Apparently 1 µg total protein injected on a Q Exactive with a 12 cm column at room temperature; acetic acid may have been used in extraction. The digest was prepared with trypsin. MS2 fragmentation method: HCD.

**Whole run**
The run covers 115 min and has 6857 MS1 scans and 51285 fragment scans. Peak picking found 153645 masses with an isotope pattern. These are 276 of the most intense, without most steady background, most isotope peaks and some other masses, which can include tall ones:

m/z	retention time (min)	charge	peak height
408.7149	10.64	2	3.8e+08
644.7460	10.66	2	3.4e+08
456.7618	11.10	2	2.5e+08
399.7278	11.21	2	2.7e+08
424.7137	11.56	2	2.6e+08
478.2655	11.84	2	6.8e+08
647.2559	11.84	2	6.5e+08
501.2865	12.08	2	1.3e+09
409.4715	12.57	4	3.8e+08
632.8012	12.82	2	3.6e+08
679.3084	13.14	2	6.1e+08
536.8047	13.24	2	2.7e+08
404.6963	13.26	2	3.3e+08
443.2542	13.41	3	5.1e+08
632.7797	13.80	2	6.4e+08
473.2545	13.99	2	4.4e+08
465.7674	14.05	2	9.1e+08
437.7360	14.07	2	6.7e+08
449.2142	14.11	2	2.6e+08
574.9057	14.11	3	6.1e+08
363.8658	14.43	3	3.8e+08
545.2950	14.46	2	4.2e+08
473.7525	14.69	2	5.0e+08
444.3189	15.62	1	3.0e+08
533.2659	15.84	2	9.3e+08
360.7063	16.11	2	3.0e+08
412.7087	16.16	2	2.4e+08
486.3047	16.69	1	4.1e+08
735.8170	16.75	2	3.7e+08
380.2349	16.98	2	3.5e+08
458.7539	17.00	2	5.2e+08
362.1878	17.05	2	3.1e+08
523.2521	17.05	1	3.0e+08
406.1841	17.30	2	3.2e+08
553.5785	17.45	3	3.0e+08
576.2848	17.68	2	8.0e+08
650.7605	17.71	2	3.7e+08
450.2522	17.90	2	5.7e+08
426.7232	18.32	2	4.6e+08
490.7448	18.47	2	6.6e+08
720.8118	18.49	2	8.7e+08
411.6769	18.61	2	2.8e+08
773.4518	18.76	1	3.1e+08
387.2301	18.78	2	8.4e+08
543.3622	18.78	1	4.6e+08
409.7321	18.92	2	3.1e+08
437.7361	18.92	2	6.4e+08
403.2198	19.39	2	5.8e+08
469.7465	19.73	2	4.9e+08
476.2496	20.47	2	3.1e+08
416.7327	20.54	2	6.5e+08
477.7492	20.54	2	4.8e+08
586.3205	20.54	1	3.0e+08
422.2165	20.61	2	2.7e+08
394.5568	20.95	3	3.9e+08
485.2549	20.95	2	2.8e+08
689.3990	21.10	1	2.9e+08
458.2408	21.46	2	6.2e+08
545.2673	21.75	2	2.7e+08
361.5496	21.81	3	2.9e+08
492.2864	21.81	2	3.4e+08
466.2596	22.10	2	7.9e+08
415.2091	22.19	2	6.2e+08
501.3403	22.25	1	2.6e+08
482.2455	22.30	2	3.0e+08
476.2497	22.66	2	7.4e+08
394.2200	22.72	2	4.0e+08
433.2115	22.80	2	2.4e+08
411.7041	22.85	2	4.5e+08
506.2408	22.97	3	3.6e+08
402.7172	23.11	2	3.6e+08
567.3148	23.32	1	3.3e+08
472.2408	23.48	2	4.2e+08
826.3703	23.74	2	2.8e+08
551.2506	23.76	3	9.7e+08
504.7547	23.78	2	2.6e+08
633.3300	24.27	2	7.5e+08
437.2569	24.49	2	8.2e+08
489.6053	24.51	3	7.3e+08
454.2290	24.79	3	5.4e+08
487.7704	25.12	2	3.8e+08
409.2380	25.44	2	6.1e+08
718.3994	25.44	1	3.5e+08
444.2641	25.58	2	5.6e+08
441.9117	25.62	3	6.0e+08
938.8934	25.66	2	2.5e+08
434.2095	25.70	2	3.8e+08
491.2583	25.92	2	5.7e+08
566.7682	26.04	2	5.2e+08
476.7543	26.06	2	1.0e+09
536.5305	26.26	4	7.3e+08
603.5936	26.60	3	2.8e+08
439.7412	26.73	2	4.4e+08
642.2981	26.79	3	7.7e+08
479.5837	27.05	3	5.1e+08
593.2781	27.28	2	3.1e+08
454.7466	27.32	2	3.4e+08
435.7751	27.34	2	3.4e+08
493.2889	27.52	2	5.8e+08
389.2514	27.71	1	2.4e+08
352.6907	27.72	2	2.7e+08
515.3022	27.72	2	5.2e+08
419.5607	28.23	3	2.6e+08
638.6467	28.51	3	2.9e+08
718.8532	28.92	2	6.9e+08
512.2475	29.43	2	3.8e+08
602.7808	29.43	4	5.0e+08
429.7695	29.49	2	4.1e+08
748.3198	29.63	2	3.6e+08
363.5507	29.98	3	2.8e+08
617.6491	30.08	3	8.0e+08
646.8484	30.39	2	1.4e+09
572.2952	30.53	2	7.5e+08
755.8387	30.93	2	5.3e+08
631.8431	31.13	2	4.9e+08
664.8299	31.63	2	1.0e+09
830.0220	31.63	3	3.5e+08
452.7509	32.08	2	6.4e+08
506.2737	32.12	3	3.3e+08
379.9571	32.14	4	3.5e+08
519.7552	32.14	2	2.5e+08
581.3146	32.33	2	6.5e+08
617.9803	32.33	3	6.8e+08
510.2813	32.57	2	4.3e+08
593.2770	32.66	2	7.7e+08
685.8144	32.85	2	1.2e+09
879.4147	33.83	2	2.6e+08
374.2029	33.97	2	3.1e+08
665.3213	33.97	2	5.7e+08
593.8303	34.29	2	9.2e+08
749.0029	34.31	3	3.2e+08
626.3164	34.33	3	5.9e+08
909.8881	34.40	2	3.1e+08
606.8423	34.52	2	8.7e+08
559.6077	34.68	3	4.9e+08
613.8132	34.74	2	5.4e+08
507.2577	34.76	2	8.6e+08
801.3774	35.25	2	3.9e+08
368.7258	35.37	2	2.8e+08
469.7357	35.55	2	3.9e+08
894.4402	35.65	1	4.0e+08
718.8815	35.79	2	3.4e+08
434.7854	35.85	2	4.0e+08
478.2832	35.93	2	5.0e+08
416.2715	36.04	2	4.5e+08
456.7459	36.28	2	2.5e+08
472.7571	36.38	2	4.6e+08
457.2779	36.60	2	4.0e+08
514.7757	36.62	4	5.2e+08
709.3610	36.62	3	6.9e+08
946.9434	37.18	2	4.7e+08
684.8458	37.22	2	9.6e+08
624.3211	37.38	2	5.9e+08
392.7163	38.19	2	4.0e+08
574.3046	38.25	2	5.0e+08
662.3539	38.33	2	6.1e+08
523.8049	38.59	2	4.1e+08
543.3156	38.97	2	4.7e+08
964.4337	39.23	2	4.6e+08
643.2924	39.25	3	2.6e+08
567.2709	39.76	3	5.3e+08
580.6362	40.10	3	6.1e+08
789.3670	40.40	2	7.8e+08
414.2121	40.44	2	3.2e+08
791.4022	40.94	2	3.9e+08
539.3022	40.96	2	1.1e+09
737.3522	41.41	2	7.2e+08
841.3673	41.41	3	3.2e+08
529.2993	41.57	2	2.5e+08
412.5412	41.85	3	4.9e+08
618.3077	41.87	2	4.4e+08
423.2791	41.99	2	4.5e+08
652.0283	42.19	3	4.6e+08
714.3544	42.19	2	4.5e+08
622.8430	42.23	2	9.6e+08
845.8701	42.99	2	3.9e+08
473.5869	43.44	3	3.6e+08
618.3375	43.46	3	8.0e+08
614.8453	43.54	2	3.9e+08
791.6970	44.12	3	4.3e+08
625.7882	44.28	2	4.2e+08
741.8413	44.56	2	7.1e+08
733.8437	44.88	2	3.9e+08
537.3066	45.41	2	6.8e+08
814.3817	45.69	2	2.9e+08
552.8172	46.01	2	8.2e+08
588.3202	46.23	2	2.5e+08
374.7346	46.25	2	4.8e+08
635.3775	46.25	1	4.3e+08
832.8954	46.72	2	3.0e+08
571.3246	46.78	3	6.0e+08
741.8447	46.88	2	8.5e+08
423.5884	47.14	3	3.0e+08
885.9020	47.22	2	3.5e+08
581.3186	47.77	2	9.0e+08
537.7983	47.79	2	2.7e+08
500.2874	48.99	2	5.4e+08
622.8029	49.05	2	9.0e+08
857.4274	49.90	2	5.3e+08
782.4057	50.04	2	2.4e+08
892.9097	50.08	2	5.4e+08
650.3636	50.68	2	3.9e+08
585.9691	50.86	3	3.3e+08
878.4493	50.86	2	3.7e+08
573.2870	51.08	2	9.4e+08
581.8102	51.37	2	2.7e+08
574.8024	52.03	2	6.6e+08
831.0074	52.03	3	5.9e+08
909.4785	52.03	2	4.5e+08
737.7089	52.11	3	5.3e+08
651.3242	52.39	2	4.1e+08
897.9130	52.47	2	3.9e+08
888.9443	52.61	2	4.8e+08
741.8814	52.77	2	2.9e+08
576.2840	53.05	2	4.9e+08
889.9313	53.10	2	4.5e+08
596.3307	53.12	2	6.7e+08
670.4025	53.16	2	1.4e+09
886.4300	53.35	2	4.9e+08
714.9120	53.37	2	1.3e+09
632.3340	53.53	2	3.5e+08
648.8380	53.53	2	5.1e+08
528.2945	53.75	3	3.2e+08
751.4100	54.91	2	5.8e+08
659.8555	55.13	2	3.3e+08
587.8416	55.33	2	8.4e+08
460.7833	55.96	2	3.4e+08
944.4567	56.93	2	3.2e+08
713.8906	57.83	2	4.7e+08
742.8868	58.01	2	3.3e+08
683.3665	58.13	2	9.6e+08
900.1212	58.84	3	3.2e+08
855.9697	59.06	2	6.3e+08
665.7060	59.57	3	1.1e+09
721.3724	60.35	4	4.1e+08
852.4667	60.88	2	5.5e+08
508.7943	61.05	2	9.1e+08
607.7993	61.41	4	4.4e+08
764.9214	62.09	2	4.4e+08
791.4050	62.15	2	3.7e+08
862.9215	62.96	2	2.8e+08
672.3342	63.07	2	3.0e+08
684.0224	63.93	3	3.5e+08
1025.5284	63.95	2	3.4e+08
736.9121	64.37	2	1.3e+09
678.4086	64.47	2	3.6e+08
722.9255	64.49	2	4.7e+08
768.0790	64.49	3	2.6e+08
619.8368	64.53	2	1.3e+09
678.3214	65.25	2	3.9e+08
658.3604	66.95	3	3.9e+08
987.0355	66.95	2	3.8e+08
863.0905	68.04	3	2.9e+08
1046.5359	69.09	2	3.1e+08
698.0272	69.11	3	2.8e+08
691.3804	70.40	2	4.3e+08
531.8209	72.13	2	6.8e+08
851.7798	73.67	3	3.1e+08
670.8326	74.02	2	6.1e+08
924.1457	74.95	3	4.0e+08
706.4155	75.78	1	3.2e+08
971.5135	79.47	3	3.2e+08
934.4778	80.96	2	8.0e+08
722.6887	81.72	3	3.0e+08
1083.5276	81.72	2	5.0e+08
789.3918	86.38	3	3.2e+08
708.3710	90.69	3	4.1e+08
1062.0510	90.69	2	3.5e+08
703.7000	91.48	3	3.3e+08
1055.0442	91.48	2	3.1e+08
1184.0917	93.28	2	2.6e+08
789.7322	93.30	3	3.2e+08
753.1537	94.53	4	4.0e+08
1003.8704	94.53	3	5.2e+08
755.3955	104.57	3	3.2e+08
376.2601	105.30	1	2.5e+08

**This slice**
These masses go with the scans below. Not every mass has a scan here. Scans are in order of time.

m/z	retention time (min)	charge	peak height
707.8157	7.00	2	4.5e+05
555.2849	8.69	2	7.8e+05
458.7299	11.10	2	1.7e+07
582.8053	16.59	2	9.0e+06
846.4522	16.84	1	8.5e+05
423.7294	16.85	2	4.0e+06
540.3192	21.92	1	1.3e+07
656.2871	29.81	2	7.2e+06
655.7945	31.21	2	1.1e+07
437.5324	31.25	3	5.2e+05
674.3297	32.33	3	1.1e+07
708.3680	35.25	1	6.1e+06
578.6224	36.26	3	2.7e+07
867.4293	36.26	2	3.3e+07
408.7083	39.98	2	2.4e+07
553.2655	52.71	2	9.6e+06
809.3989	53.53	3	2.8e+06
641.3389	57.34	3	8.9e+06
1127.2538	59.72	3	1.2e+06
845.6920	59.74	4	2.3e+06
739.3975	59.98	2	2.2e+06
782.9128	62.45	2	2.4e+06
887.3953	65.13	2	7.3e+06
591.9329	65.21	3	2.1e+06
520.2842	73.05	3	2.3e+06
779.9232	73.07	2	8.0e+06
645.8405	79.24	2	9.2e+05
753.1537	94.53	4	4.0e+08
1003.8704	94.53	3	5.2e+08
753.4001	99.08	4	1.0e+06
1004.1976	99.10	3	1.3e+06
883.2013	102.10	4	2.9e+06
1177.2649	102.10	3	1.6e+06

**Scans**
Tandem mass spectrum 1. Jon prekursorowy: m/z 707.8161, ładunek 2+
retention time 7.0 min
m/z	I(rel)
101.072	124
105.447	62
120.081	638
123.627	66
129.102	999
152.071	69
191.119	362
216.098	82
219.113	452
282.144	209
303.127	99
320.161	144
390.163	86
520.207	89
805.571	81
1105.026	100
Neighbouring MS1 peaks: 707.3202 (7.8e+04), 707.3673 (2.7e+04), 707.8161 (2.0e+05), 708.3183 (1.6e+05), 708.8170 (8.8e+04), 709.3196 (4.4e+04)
What each peak is:
  129.102 y1-H2O
  520.207 y8-H2O 2+
Peptide candidates:
- KNNC(cam)DYPDPYK as its M+1 isotope	weak

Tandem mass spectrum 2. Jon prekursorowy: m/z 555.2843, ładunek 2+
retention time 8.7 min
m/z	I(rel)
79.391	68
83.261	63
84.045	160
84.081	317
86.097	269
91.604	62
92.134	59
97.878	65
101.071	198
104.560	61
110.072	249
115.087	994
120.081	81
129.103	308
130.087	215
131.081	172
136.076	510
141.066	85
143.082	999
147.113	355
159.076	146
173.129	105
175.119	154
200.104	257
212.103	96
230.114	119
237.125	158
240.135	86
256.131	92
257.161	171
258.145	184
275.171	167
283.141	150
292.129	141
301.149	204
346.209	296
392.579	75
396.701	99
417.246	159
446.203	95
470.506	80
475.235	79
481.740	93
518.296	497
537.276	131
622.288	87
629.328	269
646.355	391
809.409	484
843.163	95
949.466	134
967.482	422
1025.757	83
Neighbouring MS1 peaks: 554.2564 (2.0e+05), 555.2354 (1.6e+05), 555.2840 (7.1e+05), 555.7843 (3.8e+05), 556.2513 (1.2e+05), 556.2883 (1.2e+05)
What each peak is:
  84.045 Q-NH3 immonium
  84.081 K-NH3 immonium
  101.071 Q immonium
  115.087 a2
  129.103 y1-H2O
  130.087 y1-NH3
  131.081 int. GT-CO
  136.076 Y immonium
  141.066 int. GT-H2O
  143.082 b2
  147.113 y1
  159.076 int. GT
  200.104 b3
  212.103 int. QT-H2O
  230.114 int. QT
  257.161 y2-H2O
  258.145 y2-NH3
  275.171 y2
  283.141 b4-H2O
  292.129 int. YQ
  301.149 b4
  346.209 y3
  396.701 y7-NH3 2+
  417.246 y4
  446.203 b5-H2O
  475.235 y9-H2O 2+
  518.296 y5
  629.328 y6-NH3
  646.355 y6
  809.409 y7
  949.466 y9-H2O
  967.482 y9
Peptide candidates:
- AAGTYQTAAQK	very strong

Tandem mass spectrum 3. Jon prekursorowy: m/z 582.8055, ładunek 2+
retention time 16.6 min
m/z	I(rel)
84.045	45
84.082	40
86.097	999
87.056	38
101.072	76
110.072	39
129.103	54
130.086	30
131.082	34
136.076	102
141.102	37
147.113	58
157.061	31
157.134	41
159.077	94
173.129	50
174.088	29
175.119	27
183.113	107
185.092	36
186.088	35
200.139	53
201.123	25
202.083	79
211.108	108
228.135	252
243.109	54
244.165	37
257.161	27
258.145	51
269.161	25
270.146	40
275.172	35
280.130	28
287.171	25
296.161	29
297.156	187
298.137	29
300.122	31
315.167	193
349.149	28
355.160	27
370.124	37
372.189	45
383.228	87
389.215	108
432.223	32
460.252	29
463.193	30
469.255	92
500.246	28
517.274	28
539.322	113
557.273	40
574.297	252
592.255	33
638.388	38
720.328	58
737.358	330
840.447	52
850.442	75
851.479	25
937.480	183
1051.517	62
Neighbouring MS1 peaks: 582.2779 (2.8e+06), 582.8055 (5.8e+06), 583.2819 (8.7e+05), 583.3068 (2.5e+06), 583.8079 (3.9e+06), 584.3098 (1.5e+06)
What each peak is:
  84.045 Q-NH3 immonium
  84.082 K-NH3 immonium
  86.097 L/I immonium
  87.056 N immonium
  101.072 Q immonium
  129.103 y1-H2O
  130.086 y1-NH3
  136.076 Y immonium
  147.113 y1
  173.129 int. SL-CO
  174.088 int. NS-CO
  183.113 int. SL-H2O
  186.088 int. GQ
  200.139 a2
  201.123 int. SL
  202.083 int. NS
  211.108 b2-NH3
  228.135 b2
  243.109 int. QN
  257.161 y2-H2O
  258.145 y2-NH3
  275.172 y2
  287.171 a3
  297.156 b3-H2O
  298.137 b3-NH3
  315.167 b3
  349.149 int. YGQ
  372.189 y3-NH3
  389.215 y3
  463.193 int. YGQN
  500.246 y4-NH3
  517.274 y4
  557.273 y5-NH3
  574.297 y5
  720.328 y6-NH3
  737.358 y6
  850.442 y7
  937.480 y8
  1051.517 y9
Peptide candidates:
- INSLYGQNQK	very strong

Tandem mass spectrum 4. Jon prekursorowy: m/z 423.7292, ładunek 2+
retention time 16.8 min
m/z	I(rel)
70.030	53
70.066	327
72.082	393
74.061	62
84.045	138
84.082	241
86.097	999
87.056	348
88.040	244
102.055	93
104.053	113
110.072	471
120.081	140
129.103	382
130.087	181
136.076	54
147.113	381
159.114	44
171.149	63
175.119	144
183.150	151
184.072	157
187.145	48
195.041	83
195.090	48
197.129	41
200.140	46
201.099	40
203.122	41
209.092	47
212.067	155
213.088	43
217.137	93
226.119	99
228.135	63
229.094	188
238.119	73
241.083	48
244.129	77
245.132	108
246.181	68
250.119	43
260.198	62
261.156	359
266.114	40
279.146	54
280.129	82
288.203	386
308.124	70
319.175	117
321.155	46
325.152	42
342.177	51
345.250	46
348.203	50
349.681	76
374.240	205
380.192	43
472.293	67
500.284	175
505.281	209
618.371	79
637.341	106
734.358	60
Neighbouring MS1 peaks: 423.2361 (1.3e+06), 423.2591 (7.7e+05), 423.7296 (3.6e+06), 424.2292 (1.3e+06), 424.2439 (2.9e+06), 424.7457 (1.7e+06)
What each peak is:
  84.082 K-NH3 immonium
  86.097 L/I immonium
  87.056 a1
  104.053 M immonium
  129.103 y1-H2O
  130.087 y1-NH3
  147.113 y1
  201.099 a2
  212.067 b2-NH3
  229.094 b2
  244.129 y2-NH3
  261.156 y2
  325.152 b3-NH3
  342.177 b3
  374.240 y3
  505.281 y4
  618.371 y5
Peptide candidates:
- NNLMINK	very strong

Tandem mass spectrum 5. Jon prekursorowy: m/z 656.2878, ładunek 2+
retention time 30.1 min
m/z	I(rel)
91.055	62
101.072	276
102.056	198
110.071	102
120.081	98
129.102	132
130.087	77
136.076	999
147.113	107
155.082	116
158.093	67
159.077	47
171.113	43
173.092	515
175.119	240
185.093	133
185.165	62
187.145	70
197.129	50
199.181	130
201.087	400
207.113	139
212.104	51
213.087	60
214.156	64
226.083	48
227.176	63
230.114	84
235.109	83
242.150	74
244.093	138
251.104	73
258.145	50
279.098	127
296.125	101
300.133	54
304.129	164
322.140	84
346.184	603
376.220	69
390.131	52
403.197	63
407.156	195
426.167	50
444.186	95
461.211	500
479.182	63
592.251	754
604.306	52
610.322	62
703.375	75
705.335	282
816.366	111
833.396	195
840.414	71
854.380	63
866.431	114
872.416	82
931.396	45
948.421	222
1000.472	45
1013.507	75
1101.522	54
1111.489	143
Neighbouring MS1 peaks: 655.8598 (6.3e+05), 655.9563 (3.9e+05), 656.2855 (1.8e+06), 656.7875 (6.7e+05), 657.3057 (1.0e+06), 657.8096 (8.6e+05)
What each peak is:
  101.072 Q immonium
  102.056 E immonium
  136.076 Y immonium
  158.093 y1-NH3
  173.092 a2
  175.119 y1
  201.087 b2
  214.156 int. QI-CO
  242.150 int. QI
  244.093 int. DQ
  251.104 int. YD-CO
  279.098 int. YD
  346.184 y3
  407.156 int. YDQ
  444.186 y4-NH3
  461.211 y4
  479.182 b4
  592.251 y5
  705.335 y6
  816.366 y7-NH3
  833.396 y7
  931.396 y8-NH3
  948.421 y8
  1111.489 y9
Peptide candidates:
- AEYDQIMN(deam)GNR	very strong

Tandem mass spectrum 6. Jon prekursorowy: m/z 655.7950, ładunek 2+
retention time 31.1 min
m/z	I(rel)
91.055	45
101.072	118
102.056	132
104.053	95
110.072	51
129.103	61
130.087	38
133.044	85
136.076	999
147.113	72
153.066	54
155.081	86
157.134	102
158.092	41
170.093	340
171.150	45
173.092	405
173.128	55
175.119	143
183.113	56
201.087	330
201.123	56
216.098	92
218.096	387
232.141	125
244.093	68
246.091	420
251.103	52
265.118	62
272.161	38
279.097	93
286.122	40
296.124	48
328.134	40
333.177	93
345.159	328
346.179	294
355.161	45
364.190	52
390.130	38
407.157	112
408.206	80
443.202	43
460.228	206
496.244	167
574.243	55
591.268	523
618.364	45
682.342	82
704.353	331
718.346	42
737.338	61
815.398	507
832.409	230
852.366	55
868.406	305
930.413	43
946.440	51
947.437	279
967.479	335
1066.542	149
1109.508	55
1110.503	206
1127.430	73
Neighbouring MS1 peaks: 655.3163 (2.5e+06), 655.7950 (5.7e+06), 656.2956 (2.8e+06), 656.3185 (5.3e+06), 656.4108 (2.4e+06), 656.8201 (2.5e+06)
Relative to scan 5, the neutral mass is about 0.99 Da lighter. Shared peaks include that scan's b2 and y1. Shifted by that mass: that scan's y4 to 460.228, y5 to 591.268, y6 to 704.353, y7 to 832.409, y8 to 947.437.
What each peak is:
  101.072 Q immonium
  102.056 E immonium
  104.053 M immonium
  136.076 Y immonium
  158.092 y1-NH3
  173.092 a2
  175.119 y1
  201.087 b2
  216.098 int. DQ-CO
  244.093 int. DQ
  251.103 int. YD-CO
  279.097 int. YD
  407.157 int. YDQ
  443.202 y4-NH3
  460.228 y4
  574.243 y5-NH3
  591.268 y5
  704.353 y6
  832.409 y7
  930.413 y8-NH3
  947.437 y8
  1110.503 y9
Peptide candidates:
- AEYDQIMNGNR	very strong
Apparently also in the isolation window: NMVVGESVYGEK [z=2] - y1 147.113, b2 246.091, y3 333.177, b3 345.159, y4 496.244, y6 682.342, y8 868.406, y9 967.479, y10 1066.542

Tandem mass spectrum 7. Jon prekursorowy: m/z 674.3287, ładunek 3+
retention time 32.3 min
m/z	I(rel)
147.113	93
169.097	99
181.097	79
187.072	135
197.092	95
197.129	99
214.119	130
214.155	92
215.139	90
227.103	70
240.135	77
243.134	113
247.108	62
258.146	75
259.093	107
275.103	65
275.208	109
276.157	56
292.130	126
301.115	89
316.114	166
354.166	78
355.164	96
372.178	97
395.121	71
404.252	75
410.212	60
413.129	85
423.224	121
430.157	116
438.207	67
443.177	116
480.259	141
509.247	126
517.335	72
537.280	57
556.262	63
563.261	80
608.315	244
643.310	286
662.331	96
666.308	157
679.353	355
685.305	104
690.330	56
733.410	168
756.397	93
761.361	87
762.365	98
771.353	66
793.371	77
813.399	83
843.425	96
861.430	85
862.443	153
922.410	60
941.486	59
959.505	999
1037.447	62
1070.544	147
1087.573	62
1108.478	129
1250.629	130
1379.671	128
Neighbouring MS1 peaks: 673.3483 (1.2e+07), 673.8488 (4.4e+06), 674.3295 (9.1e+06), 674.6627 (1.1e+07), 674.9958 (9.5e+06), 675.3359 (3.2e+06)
What each peak is:
  147.113 y1
  197.092 b2-NH3
  214.119 b2
  275.208 y2
  301.115 int. NGE
  316.114 int. GEE
  354.166 int. EEI-H2O
  355.164 int. QPE
  372.178 int. EEI
  404.252 y3
  430.157 int. NGEE
  443.177 int. PESE
  480.259 y8 2+
  517.335 y4
  556.262 int. PESEI
  685.305 int. PESEIE
  733.410 y6
  771.353 b7
  959.505 y8
  1070.544 y9-NH3
  1087.573 y9
  1250.629 y10
  1379.671 y11
Peptide candidates:
- VNGEEIEYQPESEIEKK	very strong

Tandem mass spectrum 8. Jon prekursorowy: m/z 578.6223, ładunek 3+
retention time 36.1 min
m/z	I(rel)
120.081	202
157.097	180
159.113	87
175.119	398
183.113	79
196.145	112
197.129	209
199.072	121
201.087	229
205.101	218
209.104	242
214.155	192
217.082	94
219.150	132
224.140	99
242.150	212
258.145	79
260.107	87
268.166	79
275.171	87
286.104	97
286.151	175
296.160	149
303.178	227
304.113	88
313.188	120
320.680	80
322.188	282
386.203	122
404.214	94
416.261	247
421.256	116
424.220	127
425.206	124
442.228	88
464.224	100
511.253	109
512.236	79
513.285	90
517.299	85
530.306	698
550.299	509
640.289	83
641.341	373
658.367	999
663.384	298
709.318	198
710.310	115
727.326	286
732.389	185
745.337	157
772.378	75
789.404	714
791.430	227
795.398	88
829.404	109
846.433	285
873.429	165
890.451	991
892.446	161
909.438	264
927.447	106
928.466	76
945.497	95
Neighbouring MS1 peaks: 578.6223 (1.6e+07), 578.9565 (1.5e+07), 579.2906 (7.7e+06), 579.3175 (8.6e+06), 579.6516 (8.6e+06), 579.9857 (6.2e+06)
What each peak is:
  175.119 y1
  199.072 int. ES-H2O
  201.087 int. AE
  214.155 a2
  217.082 int. ES
  224.140 b2-H2O
  242.150 b2
  260.107 int. MQ
  286.104 int. SES-H2O
  286.151 y2-NH3
  296.160 b3-NH3
  303.178 y2
  304.113 int. SES
  313.188 b3
  416.261 y3
  424.220 b4-H2O
  425.206 b4-NH3
  442.228 b4
  511.253 b5-H2O
  512.236 b5-NH3
  530.306 y4
  640.289 b6-H2O
  641.341 y5-NH3
  658.367 y5
  727.326 b7-H2O
  745.337 b7
  772.378 y6-NH3
  789.404 y6
  873.429 y7-NH3
  890.451 y7
  927.447 b9-H2O
Peptide candidates:
- QLAESESVTMQNLQR	very strong
Apparently also in the isolation window: AHLVEIQVNGGTIEQK [z=3] - b2 209.104, y2 275.171, b3 322.188, y3 404.214, b4 421.256, y4 517.299, b5 550.299, b6 663.384, y7 732.389, y8 846.433, y9 945.497

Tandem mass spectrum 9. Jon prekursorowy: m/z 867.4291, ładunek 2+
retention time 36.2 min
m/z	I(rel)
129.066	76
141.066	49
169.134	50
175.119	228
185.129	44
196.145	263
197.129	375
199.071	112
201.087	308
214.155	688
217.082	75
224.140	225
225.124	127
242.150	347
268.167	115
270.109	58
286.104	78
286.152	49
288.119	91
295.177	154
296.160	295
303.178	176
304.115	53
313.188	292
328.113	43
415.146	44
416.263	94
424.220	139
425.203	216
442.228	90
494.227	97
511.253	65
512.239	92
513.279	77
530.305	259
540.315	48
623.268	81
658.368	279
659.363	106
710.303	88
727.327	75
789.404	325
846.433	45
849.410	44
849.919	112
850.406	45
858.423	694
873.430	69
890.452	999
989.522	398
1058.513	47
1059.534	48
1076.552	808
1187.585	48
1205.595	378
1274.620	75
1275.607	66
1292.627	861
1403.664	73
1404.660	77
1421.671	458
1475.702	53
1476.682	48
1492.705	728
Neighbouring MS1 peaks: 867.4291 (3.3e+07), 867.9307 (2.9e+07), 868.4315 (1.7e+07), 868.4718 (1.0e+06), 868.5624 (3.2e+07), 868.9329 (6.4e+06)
Same neutral mass as scan 8, in a different charge state and at about the same time. Shared peaks include that scan's b4, y1, y2, y3, y4, y5, y6 and y7.
What each peak is:
  175.119 y1
  185.129 int. LA
  199.071 int. ES-H2O
  201.087 int. AE
  214.155 a2
  217.082 int. ES
  224.140 b2-H2O
  225.124 b2-NH3
  242.150 b2
  270.109 int. AES-H2O
  286.104 int. SES-H2O
  286.152 y2-NH3
  288.119 int. AES
  295.177 b3-H2O
  296.160 b3-NH3
  303.178 y2
  304.115 int. SES
  313.188 b3
  416.263 y3
  424.220 b4-H2O
  425.203 b4-NH3
  442.228 b4
  511.253 b5-H2O
  512.239 b5-NH3
  513.279 y4-NH3
  530.305 y4
  658.368 y5
  727.327 b7-H2O
  789.404 y6
  858.423 precursor-H2O 2+
  873.430 y7-NH3
  890.452 y7
  989.522 y8
  1059.534 y9-NH3
  1076.552 y9
  1187.585 y10-H2O
  1205.595 y10
  1274.620 y11-H2O
  1275.607 y11-NH3
  1292.627 y11
  1403.664 y12-H2O
  1404.660 y12-H2O isotope
  1421.671 y12
  1492.705 y13
Peptide candidates:
- QLAESESVTMQNLQR	very strong

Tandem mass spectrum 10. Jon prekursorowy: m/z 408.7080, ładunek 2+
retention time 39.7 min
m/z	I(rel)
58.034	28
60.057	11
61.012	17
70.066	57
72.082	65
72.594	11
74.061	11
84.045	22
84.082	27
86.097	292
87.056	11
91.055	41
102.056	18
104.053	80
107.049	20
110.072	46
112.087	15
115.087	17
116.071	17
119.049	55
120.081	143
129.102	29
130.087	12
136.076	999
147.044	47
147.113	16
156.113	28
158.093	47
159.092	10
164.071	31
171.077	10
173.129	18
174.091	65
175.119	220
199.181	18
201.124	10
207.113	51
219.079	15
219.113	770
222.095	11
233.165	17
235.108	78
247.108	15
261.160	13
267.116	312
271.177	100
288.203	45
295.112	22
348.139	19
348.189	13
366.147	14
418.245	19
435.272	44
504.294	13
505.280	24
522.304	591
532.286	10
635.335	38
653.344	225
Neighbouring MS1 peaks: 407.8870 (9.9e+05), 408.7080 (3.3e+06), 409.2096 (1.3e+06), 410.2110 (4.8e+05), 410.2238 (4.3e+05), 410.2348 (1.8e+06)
What each peak is: -
Peptide candidates: no reliable match

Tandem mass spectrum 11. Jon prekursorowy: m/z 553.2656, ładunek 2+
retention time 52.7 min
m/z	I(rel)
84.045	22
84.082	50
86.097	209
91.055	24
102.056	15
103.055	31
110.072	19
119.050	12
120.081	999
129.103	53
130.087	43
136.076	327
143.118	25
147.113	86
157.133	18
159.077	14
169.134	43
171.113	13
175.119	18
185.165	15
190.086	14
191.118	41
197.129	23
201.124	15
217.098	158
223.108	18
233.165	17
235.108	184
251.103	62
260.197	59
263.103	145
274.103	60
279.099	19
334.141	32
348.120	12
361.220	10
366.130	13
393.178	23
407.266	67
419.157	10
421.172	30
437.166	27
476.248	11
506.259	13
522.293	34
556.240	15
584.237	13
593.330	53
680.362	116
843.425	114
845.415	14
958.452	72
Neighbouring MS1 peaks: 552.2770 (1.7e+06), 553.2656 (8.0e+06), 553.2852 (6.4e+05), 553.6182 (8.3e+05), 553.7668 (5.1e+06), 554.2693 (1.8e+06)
What each peak is:
  84.082 K-NH3 immonium
  86.097 L/I immonium
  120.081 F immonium
  129.103 y1-H2O
  130.087 y1-NH3
  136.076 Y immonium
  147.113 y1
  159.077 int. SA
  223.108 int. YS-CO
  235.108 a2
  251.103 int. YS
  260.197 y2
  263.103 b2
  274.103 int. SAD
  279.099 int. DY
  334.141 int. ADF
  348.120 int. DYS-H2O
  366.130 int. DYS
  407.266 y3
  421.172 int. SADF
  437.166 int. DYSA
  522.293 y4
  556.240 a5
  584.237 b5
  593.330 y5
  680.362 y6
  843.425 y7
  958.452 y8
Peptide candidates:
- FDYSADFLK	very strong

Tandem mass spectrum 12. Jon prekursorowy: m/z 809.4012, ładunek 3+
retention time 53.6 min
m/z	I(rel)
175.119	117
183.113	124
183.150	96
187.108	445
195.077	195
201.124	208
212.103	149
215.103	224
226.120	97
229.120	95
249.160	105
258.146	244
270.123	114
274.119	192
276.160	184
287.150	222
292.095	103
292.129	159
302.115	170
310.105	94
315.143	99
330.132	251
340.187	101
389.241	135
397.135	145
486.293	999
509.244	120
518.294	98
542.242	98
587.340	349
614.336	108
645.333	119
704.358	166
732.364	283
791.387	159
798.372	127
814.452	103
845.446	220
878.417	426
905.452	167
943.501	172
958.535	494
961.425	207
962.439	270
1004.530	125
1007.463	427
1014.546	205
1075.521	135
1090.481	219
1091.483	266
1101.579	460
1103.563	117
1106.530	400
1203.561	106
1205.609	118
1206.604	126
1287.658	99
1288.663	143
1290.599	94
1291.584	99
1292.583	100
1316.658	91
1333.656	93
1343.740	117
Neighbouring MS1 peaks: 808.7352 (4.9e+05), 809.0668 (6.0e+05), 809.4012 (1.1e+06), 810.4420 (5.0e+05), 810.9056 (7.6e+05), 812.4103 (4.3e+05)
What each peak is:
  175.119 y1
  287.150 a2
  315.143 b2
  509.244 b4
  518.294 y4
  704.358 y6
  791.387 y7
  878.417 y8
  1007.463 y9
  1106.530 y10
  1205.609 y11
  1206.604 y11 isotope
  1333.656 y12
Peptide candidates:
- QWPPPPPQYQVVESSGEIETR as its M+2 isotope	strong
- QWPPPPPQ(deam)YQVVESSGEIETR as its M+1 isotope	very weak
The extra dalton could be deamidation or an isotope peak.

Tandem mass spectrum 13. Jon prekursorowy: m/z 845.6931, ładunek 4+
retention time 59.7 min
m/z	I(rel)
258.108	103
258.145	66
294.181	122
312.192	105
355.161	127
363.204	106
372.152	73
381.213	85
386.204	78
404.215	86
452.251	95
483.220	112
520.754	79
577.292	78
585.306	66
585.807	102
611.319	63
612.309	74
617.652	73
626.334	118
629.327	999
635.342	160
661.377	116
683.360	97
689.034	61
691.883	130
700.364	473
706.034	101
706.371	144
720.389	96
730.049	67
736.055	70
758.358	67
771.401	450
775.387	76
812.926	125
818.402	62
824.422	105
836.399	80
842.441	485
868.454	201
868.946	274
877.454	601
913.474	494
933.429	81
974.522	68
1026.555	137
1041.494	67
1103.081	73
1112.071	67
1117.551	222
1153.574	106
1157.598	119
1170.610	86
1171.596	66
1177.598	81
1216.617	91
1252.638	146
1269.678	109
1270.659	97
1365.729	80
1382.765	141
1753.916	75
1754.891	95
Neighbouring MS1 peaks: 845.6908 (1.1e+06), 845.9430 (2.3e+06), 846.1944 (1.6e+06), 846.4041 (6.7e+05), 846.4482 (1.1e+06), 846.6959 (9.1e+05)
What each peak is:
  258.108 int. QE
  258.145 y2-NH3
  294.181 int. PLT-H2O
  312.192 int. PLT
  355.161 int. QEP
  372.152 int. GGQE
  386.204 y7 2+
  404.215 y3
  483.220 int. PQEQ
  520.754 b9-NH3 2+
  577.292 b10-NH3 2+
  585.807 b10 2+
  611.319 y5-H2O
  612.309 y5-NH3
  626.334 b11-H2O 2+
  629.327 y5
  635.342 b11 2+
  683.360 b12-NH3 2+
  691.883 b12 2+
  700.364 y6
  720.389 b13 2+
  758.358 b6-NH3
  771.401 y7
  775.387 b6
  812.926 b15 2+
  824.422 y8-H2O
  842.441 y8
  868.454 b16-H2O 2+
  868.946 b16-NH3 2+
  877.454 b16 2+
  913.474 y9
  1026.555 y10
  1103.081 b21-H2O 2+
  1112.071 b21 2+
  1153.574 b10-NH3
  1157.598 y11
  1170.610 b10
  1177.598 b22 2+
  1252.638 b11-NH3
  1269.678 b11
  1365.729 b12-NH3
  1382.765 b12
  1753.916 b16
Peptide candidates:
- QAYQQRPQGIVIGGQEPLTSAMLAAAAPQEQK	strong

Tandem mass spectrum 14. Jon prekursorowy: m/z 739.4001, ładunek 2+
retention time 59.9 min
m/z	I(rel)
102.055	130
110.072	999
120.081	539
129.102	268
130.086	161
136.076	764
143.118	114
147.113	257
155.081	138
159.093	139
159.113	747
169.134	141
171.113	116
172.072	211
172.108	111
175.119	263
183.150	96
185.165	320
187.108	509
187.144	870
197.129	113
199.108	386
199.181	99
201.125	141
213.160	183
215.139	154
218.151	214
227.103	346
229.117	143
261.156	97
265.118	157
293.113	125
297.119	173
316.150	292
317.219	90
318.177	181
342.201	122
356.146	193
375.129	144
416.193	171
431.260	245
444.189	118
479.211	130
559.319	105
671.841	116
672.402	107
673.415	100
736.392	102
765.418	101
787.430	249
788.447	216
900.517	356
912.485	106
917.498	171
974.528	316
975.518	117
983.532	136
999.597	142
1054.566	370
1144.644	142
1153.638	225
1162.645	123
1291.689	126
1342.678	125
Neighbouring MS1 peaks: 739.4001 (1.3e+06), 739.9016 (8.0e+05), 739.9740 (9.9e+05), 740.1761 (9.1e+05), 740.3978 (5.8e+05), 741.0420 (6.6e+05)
What each peak is:
  102.055 E immonium
  129.102 y1-H2O
  130.086 y1-NH3
  136.076 Y immonium
  147.113 y1
  159.113 a2
  172.072 int. GGG
  187.108 b2
  261.156 y3
  316.150 b3
  318.177 y4
  342.201 int. LDL
  431.260 y5
  479.211 b4
  559.319 y6
  672.402 y7
  787.430 y8
  900.517 y9
  1144.644 y11-H2O
  1162.645 y11
  1291.689 y12
Peptide candidates:
- SVEYVLDLQLGGGK	very strong

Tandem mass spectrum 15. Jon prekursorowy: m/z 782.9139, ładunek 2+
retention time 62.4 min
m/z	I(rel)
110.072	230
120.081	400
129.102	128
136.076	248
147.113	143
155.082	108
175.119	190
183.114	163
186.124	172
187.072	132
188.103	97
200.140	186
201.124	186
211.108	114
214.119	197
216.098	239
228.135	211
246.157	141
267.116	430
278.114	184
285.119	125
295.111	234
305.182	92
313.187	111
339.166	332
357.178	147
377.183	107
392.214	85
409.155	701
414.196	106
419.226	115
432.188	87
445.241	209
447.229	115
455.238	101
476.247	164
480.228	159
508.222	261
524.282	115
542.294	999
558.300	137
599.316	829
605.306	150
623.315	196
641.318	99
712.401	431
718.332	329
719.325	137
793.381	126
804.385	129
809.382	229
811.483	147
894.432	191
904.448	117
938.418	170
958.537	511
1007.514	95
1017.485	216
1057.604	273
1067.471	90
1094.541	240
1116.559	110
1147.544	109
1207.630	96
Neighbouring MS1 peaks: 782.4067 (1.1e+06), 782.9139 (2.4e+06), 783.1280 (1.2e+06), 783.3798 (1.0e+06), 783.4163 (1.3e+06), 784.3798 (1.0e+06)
What each peak is:
  120.081 F immonium
  129.102 y1-H2O
  136.076 Y immonium
  147.113 y1
  155.082 int. GP
  186.124 y2-H2O
  214.119 int. NV
  267.116 a2
  278.114 int. YN
  295.111 b2
  313.187 int. NVV
  339.166 int. PPGS
  377.183 int. YNV
  409.155 b3
  445.241 y5
  476.247 int. YNVV
  480.228 a4
  508.222 b4
  524.282 y6-H2O
  542.294 y6
  599.316 y7
  712.401 y8
  958.537 y10
  1057.604 y11
Peptide candidates:
- MYNVVFVLGPPGSGK	very strong
Apparently also in the isolation window: NTSFVSFLDYSSAK [z=2] - b2 216.098, y3 305.182, y4 392.214, y9 1017.485, y10 1116.559

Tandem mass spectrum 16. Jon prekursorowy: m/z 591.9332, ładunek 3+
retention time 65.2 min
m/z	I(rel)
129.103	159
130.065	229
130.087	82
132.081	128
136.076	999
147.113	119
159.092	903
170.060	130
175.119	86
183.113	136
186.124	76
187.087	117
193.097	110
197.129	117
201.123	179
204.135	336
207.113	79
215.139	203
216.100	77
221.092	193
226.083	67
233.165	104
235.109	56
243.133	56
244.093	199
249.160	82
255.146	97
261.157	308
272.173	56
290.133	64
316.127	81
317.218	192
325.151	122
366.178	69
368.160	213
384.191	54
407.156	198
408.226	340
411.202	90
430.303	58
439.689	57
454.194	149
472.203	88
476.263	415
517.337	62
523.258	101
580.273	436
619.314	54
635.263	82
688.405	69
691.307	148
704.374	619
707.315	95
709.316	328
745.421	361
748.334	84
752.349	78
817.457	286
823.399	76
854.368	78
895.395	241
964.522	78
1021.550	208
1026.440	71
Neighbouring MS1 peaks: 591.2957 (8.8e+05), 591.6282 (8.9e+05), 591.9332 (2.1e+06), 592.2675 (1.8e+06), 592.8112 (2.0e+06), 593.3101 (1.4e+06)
What each peak is:
  129.103 y1-H2O
  130.087 y1-NH3
  136.076 Y immonium
  147.113 y1
  159.092 W immonium
  186.124 y2-H2O
  201.123 a2
  204.135 y2
  216.100 int. NE-CO
  226.083 int. NE-H2O
  244.093 int. NE
  261.157 y3
  316.127 int. WE
  325.151 b3-H2O
  407.156 int. NEY
  408.226 y4
  439.689 y8-NH3 2+
  454.194 b4-H2O
  472.203 b4
  523.258 y5
  580.273 y6
  635.263 b5
  691.307 y7-H2O
  707.315 y12-H2O 2+
  709.316 y7
  895.395 y8
  1026.440 y9
Peptide candidates:
- EVNEYLMWEGDFGGK	very strong
Apparently also in the isolation window: YGFILDGFPR [z=2] - y1 175.119, b2 221.092, y2 272.173, b3 368.160, y4 476.263, y6 704.374, y7 817.457, y8 964.522, y9 1021.550

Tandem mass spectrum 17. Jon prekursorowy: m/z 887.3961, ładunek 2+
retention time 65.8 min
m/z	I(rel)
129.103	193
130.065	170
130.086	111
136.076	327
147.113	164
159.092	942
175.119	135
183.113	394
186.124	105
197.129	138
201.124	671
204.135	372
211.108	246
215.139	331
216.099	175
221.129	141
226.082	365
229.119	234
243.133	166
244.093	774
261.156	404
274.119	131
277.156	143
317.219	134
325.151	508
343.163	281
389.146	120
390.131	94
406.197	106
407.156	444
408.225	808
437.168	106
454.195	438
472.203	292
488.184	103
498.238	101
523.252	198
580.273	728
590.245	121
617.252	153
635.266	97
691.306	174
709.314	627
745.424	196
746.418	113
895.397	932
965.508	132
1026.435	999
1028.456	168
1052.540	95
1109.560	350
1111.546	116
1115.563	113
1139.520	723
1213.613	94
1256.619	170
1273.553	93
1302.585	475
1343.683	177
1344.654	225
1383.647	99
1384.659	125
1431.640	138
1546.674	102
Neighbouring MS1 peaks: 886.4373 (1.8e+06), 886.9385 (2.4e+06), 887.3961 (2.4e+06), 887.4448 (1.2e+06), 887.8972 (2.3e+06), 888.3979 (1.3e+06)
Same neutral mass as scan 16, in a different charge state. The peaks in common include that scan's y2, y3, y4, y5, y6, y7, y8 and y9.
What each peak is:
  129.103 y1-H2O
  130.086 y1-NH3
  136.076 Y immonium
  147.113 y1
  159.092 W immonium
  186.124 y2-H2O
  201.124 a2
  204.135 y2
  211.108 b2-H2O
  216.099 int. NE-CO
  226.082 int. NE-H2O
  229.119 b2
  244.093 int. NE
  261.156 y3
  277.156 int. YL
  325.151 b3-H2O
  343.163 b3
  389.146 int. NEY-H2O
  406.197 int. EYL
  407.156 int. NEY
  408.225 y4
  454.195 b4-H2O
  472.203 b4
  523.252 y5
  580.273 y6
  617.252 b5-H2O
  635.266 b5
  691.306 y7-H2O
  709.314 y7
  895.397 y8
  1026.435 y9
  1139.520 y10
  1302.585 y11
  1431.640 y12
Peptide candidates:
- EVNEYLMWEGDFGGK	very strong
Apparently also in the isolation window: EIWSFGSGYGGNSLLGK [z=2] - b2 243.133, y3 317.219, y8 745.424, y10 965.508, y11 1052.540, y12 1109.560

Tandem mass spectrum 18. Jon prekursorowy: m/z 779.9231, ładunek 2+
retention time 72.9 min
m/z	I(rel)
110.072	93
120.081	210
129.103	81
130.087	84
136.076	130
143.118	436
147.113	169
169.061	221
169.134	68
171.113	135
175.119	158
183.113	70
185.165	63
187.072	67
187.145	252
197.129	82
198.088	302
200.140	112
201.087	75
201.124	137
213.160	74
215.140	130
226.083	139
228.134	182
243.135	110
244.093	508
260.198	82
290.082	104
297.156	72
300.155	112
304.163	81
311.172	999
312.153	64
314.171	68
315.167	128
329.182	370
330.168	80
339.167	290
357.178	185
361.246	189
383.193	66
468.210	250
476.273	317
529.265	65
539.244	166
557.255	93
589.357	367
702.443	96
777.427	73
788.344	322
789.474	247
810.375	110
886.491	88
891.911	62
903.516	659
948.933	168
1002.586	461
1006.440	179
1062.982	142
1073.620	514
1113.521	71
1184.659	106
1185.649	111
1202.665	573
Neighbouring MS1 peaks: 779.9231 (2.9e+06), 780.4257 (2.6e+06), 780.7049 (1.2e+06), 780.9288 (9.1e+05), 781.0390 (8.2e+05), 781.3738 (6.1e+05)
What each peak is:
  129.103 y1-H2O
  130.087 y1-NH3
  143.118 int. GI-CO
  147.113 y1
  169.061 b2-H2O
  171.113 int. GI
  183.113 int. SI-H2O
  187.072 b2
  187.145 int. TI-CO
  197.129 int. TI-H2O
  201.087 int. EA
  201.124 int. SI
  215.140 int. TI
  226.083 b3-H2O
  228.134 int. GGI
  243.135 int. IE
  244.093 b3
  260.198 y2
  297.156 int. NSI-H2O
  300.155 int. GIE
  312.153 int. LDT-H2O
  314.171 int. IEA
  315.167 int. NSI
  329.182 a4
  330.168 int. LDT
  339.167 b4-H2O
  357.178 b4
  361.246 y3
  468.210 b5-H2O
  476.273 y4
  529.265 a6
  539.244 b6-H2O
  557.255 b6
  589.357 y5
  702.443 y6
  789.474 y7
  886.491 y8-NH3
  903.516 y8
  1002.586 y9
  1073.620 y10
  1184.659 y11-H2O
  1185.649 y11-NH3
  1202.665 y11
Peptide candidates:
- EGGIEAVNSILDTIK	very strong

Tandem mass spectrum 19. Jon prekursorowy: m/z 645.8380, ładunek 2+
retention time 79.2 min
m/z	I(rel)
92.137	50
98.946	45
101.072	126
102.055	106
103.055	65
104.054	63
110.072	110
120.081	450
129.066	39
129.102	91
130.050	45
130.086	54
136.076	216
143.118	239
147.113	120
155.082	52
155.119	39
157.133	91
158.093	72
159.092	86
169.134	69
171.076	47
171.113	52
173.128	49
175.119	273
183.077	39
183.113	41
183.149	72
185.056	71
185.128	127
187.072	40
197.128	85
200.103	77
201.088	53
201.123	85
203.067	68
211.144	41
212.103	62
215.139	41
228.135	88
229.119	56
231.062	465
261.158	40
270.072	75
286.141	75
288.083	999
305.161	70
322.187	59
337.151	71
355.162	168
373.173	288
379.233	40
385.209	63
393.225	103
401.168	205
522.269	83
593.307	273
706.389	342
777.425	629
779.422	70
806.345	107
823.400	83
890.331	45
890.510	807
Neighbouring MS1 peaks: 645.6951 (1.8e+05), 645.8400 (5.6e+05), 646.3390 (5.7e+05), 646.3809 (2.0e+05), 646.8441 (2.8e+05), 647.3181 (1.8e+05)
What each peak is:
  102.055 E immonium
  120.081 F immonium
  143.118 int. GI-CO
  157.133 int. IA-CO
  158.093 y1-NH3
  171.113 int. GI
  175.119 y1
  183.077 int. AE-H2O
  185.128 int. IA
  201.088 int. AE
  203.067 a2
  231.062 b2
  270.072 b3-H2O
  286.141 int. DGI
  288.083 b3
  305.161 y2-NH3
  322.187 y2
  373.173 a4
  385.209 int. ALAE
  393.225 y3
  401.168 b4
  522.269 y4
  593.307 y5
  706.389 y6
  777.425 y7
  890.510 y8
Peptide candidates:
- DDGIIALAEAFR	very strong

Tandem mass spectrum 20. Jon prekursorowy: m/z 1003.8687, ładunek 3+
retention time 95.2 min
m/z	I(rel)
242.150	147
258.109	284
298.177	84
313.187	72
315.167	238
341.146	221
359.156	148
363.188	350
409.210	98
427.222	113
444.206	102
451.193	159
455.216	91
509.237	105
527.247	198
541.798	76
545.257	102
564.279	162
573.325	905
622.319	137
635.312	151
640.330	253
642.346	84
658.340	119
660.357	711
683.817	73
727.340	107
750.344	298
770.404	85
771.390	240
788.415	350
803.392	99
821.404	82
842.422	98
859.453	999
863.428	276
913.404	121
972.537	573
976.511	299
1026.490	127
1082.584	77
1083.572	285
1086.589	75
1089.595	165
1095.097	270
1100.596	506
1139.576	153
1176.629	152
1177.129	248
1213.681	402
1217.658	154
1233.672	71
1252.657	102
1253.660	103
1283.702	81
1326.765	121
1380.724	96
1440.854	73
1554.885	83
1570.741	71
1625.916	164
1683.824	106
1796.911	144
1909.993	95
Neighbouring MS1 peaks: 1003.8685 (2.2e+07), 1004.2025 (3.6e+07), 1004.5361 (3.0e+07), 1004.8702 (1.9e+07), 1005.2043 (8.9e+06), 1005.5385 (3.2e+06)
What each peak is:
  242.150 int. IQ
  258.109 int. QE
  298.177 int. SPL
  313.187 int. QLA
  315.167 b3
  341.146 int. QET-H2O
  359.156 int. QET
  363.188 y3
  427.222 int. PLSE
  444.206 b4
  451.193 int. PSEH
  527.247 b5-H2O
  541.798 y10-H2O 2+
  545.257 b5
  564.279 int. PSEHI
  573.325 y5
  635.312 int. PSEHIA
  640.330 b6-H2O
  642.346 y6-H2O
  658.340 b6
  660.357 y6
  770.404 y7-H2O
  771.390 y7-NH3
  788.415 y7
  803.392 b7-H2O
  821.404 b7
  842.422 b15 2+
  859.453 y8
  972.537 y9
  1082.584 y10-H2O
  1083.572 y10-NH3
  1086.589 y20-NH3 2+
  1095.097 y20 2+
  1100.596 y10
  1176.629 y21 2+
  1177.129 y21 2+ isotope
  1213.681 y11
  1283.702 y23 2+
  1326.765 y12
  1554.885 y14
  1570.741 b14
  1625.916 y15
  1683.824 b15
  1796.911 b16
  1909.993 b17
Peptide candidates:
- SVQETLYPSEHIADLLIQLAQSPLSEK	very strong

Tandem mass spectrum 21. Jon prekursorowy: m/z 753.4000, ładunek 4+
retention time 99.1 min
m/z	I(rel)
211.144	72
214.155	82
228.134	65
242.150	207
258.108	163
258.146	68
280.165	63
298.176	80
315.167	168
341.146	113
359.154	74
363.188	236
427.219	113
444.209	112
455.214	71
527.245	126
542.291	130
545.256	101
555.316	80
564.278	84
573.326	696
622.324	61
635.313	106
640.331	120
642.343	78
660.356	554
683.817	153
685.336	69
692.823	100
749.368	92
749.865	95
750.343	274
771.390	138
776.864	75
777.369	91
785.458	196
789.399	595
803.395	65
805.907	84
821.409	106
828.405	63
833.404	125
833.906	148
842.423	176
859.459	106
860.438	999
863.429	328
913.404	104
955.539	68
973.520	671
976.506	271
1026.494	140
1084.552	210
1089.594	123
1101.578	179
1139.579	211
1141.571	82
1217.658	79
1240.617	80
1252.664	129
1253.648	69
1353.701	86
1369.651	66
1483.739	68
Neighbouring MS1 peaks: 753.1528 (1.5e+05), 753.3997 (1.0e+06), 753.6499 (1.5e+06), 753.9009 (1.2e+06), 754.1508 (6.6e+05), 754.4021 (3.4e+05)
Compared with scan 20, this peptide measures about 0.99 Da heavier. Shared peaks include that scan's b3, b4, b5, b7, b15 2+, y3, y5 and y6. Shifted by that mass: that scan's y7 to 789.399, y8 to 860.438, y9 to 973.520, y10 to 1101.578.
What each peak is:
  211.144 int. PL
  214.155 int. IQ-CO
  228.134 int. VQ
  242.150 int. IQ
  258.108 int. QE
  258.146 y2-H2O
  280.165 int. SPL-H2O
  298.176 int. SPL
  315.167 b3
  341.146 int. QET-H2O
  359.154 int. QET
  363.188 y3
  427.219 int. Q(deam)SPL
  444.209 b4
  527.245 b5-H2O
  542.291 y10-H2O 2+
  545.256 b5
  555.316 y5-H2O
  564.278 int. PSEHI
  573.326 y5
  635.313 int. PSEHIA
  640.331 b6-H2O
  642.343 y6-H2O
  660.356 y6
  771.390 y7-H2O
  776.864 b14-H2O 2+
  777.369 b14-H2O 2+ isotope
  789.399 y7
  803.395 b7-H2O
  821.409 b7
  833.404 b15-H2O 2+
  833.906 b15-NH3 2+
  842.423 b15 2+
  860.438 y8
  973.520 y9
  1084.552 y10-NH3
  1101.578 y10
Peptide candidates:
- SVQETLYPSEHIADLLIQLAQ(deam)SPLSEK	strong

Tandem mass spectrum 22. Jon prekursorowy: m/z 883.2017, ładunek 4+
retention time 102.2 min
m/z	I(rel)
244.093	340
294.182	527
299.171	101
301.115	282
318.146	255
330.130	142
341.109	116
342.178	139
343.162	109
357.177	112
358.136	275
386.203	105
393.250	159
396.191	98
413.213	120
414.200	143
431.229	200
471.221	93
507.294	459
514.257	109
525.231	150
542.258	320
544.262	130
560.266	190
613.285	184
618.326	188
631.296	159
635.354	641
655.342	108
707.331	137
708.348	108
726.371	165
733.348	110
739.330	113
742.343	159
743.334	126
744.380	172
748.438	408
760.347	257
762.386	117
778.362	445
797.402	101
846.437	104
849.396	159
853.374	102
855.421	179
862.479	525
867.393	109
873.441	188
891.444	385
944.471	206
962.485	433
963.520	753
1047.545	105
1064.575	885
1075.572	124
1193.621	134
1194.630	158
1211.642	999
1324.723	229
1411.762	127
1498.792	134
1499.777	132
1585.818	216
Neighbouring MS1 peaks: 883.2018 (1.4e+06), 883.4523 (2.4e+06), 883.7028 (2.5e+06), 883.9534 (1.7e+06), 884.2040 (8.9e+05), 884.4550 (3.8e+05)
What each peak is:
  244.093 int. NE
  294.182 y2
  299.171 int. AIN
  301.115 int. DQG
  318.146 b3-H2O
  330.130 int. EEA
  342.178 int. INN
  343.162 int. NEV
  358.136 int. NNE
  386.203 int. QGLS
  393.250 y3
  413.213 int. AINN
  414.200 int. DQGL
  431.229 b4-H2O
  471.221 int. INNE
  507.294 y4
  560.266 b5-H2O
  618.326 y5-NH3
  635.354 y5
  707.331 b6
  748.438 y6
  760.347 b7-H2O
  778.362 b7
  846.437 y31 4+
  862.479 y7
  873.441 b8-H2O
  891.444 b8
  944.471 b9-H2O
  962.485 b9
  963.520 y8
  1047.545 y9-NH3
  1064.575 y9
  1075.572 b10
  1193.621 y10-H2O
  1194.630 y10-NH3
  1211.642 y10
  1324.723 y11
  1411.762 y12
  1498.792 y13
  1585.818 y14
Peptide candidates:
- FSTLEEAIAINNEVDQGLSSSLFTTNIQNVFK	very strong

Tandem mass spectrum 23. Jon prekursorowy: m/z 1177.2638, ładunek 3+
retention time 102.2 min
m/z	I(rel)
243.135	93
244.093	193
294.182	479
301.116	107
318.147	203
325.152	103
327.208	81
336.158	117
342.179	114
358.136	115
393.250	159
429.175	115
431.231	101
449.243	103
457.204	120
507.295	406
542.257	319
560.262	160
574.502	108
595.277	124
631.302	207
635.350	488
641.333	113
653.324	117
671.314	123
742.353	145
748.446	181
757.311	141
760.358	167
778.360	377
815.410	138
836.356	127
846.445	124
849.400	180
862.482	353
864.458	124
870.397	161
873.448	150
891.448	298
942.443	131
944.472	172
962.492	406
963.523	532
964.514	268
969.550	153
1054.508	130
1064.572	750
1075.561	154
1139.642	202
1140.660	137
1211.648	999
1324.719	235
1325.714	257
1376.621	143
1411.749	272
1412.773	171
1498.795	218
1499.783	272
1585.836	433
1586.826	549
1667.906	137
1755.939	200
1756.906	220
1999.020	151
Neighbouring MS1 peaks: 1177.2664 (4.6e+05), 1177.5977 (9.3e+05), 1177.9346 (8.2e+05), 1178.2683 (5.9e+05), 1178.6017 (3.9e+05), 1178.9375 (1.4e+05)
The same neutral mass as scan 22, at another charge and at about the same time. Recurring here: scan 22's y7, y8, y9, y10, y11, y12, y13 and y14.
What each peak is:
  243.135 int. LE
  244.093 int. NE
  294.182 y2
  301.116 int. DQG
  318.147 b3-H2O
  336.158 b3
  342.179 int. INN
  358.136 int. NNE
  393.250 y3
  431.231 b4-H2O
  449.243 b4
  457.204 int. NNEV
  507.295 y4
  560.262 b5-H2O
  635.350 y5
  748.446 y6
  760.358 b7-H2O
  778.360 b7
  862.482 y7
  873.448 b8-H2O
  891.448 b8
  944.472 b9-H2O
  962.492 b9
  963.523 y8
  1064.572 y9
  1075.561 b10
  1211.648 y10
  1324.719 y11
  1325.714 y11 isotope
  1411.749 y12
  1498.795 y13
  1585.836 y14
  1586.826 y14 isotope
  1755.939 y16
  1999.020 y18
Peptide candidates:
- FSTLEEAIAINNEVDQGLSSSLFTTNIQNVFK	very strong

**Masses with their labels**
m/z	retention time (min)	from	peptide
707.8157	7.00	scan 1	KNNC(cam)DYPDPYK as its M+1 isotope (uncertain)
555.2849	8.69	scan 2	AAGTYQTAAQK
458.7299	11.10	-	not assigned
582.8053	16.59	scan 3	INSLYGQNQK
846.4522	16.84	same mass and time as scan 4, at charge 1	NNLMINK
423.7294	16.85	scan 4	NNLMINK
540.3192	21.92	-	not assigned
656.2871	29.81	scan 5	AEYDQIMN(deam)GNR
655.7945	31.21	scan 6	AEYDQIMNGNR
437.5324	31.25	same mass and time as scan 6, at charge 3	AEYDQIMNGNR
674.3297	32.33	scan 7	VNGEEIEYQPESEIEKK
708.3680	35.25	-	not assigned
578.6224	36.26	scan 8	QLAESESVTMQNLQR
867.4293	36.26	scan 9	QLAESESVTMQNLQR
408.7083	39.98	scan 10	not assigned
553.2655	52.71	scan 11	FDYSADFLK
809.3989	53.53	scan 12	QWPPPPPQYQVVESSGEIETR as its M+2 isotope
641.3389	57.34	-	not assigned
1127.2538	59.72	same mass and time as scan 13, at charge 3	QAYQQRPQGIVIGGQEPLTSAMLAAAAPQEQK
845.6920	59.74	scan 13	QAYQQRPQGIVIGGQEPLTSAMLAAAAPQEQK
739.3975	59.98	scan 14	SVEYVLDLQLGGGK
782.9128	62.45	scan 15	MYNVVFVLGPPGSGK
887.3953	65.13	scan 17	EVNEYLMWEGDFGGK
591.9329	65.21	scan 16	EVNEYLMWEGDFGGK
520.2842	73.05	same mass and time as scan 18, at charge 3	EGGIEAVNSILDTIK
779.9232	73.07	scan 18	EGGIEAVNSILDTIK
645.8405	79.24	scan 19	DDGIIALAEAFR
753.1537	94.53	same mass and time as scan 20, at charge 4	SVQETLYPSEHIADLLIQLAQSPLSEK
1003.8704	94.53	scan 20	SVQETLYPSEHIADLLIQLAQSPLSEK
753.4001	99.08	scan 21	SVQETLYPSEHIADLLIQLAQ(deam)SPLSEK
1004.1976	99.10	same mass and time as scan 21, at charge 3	SVQETLYPSEHIADLLIQLAQ(deam)SPLSEK
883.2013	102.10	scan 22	FSTLEEAIAINNEVDQGLSSSLFTTNIQNVFK
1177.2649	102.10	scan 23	FSTLEEAIAINNEVDQGLSSSLFTTNIQNVFK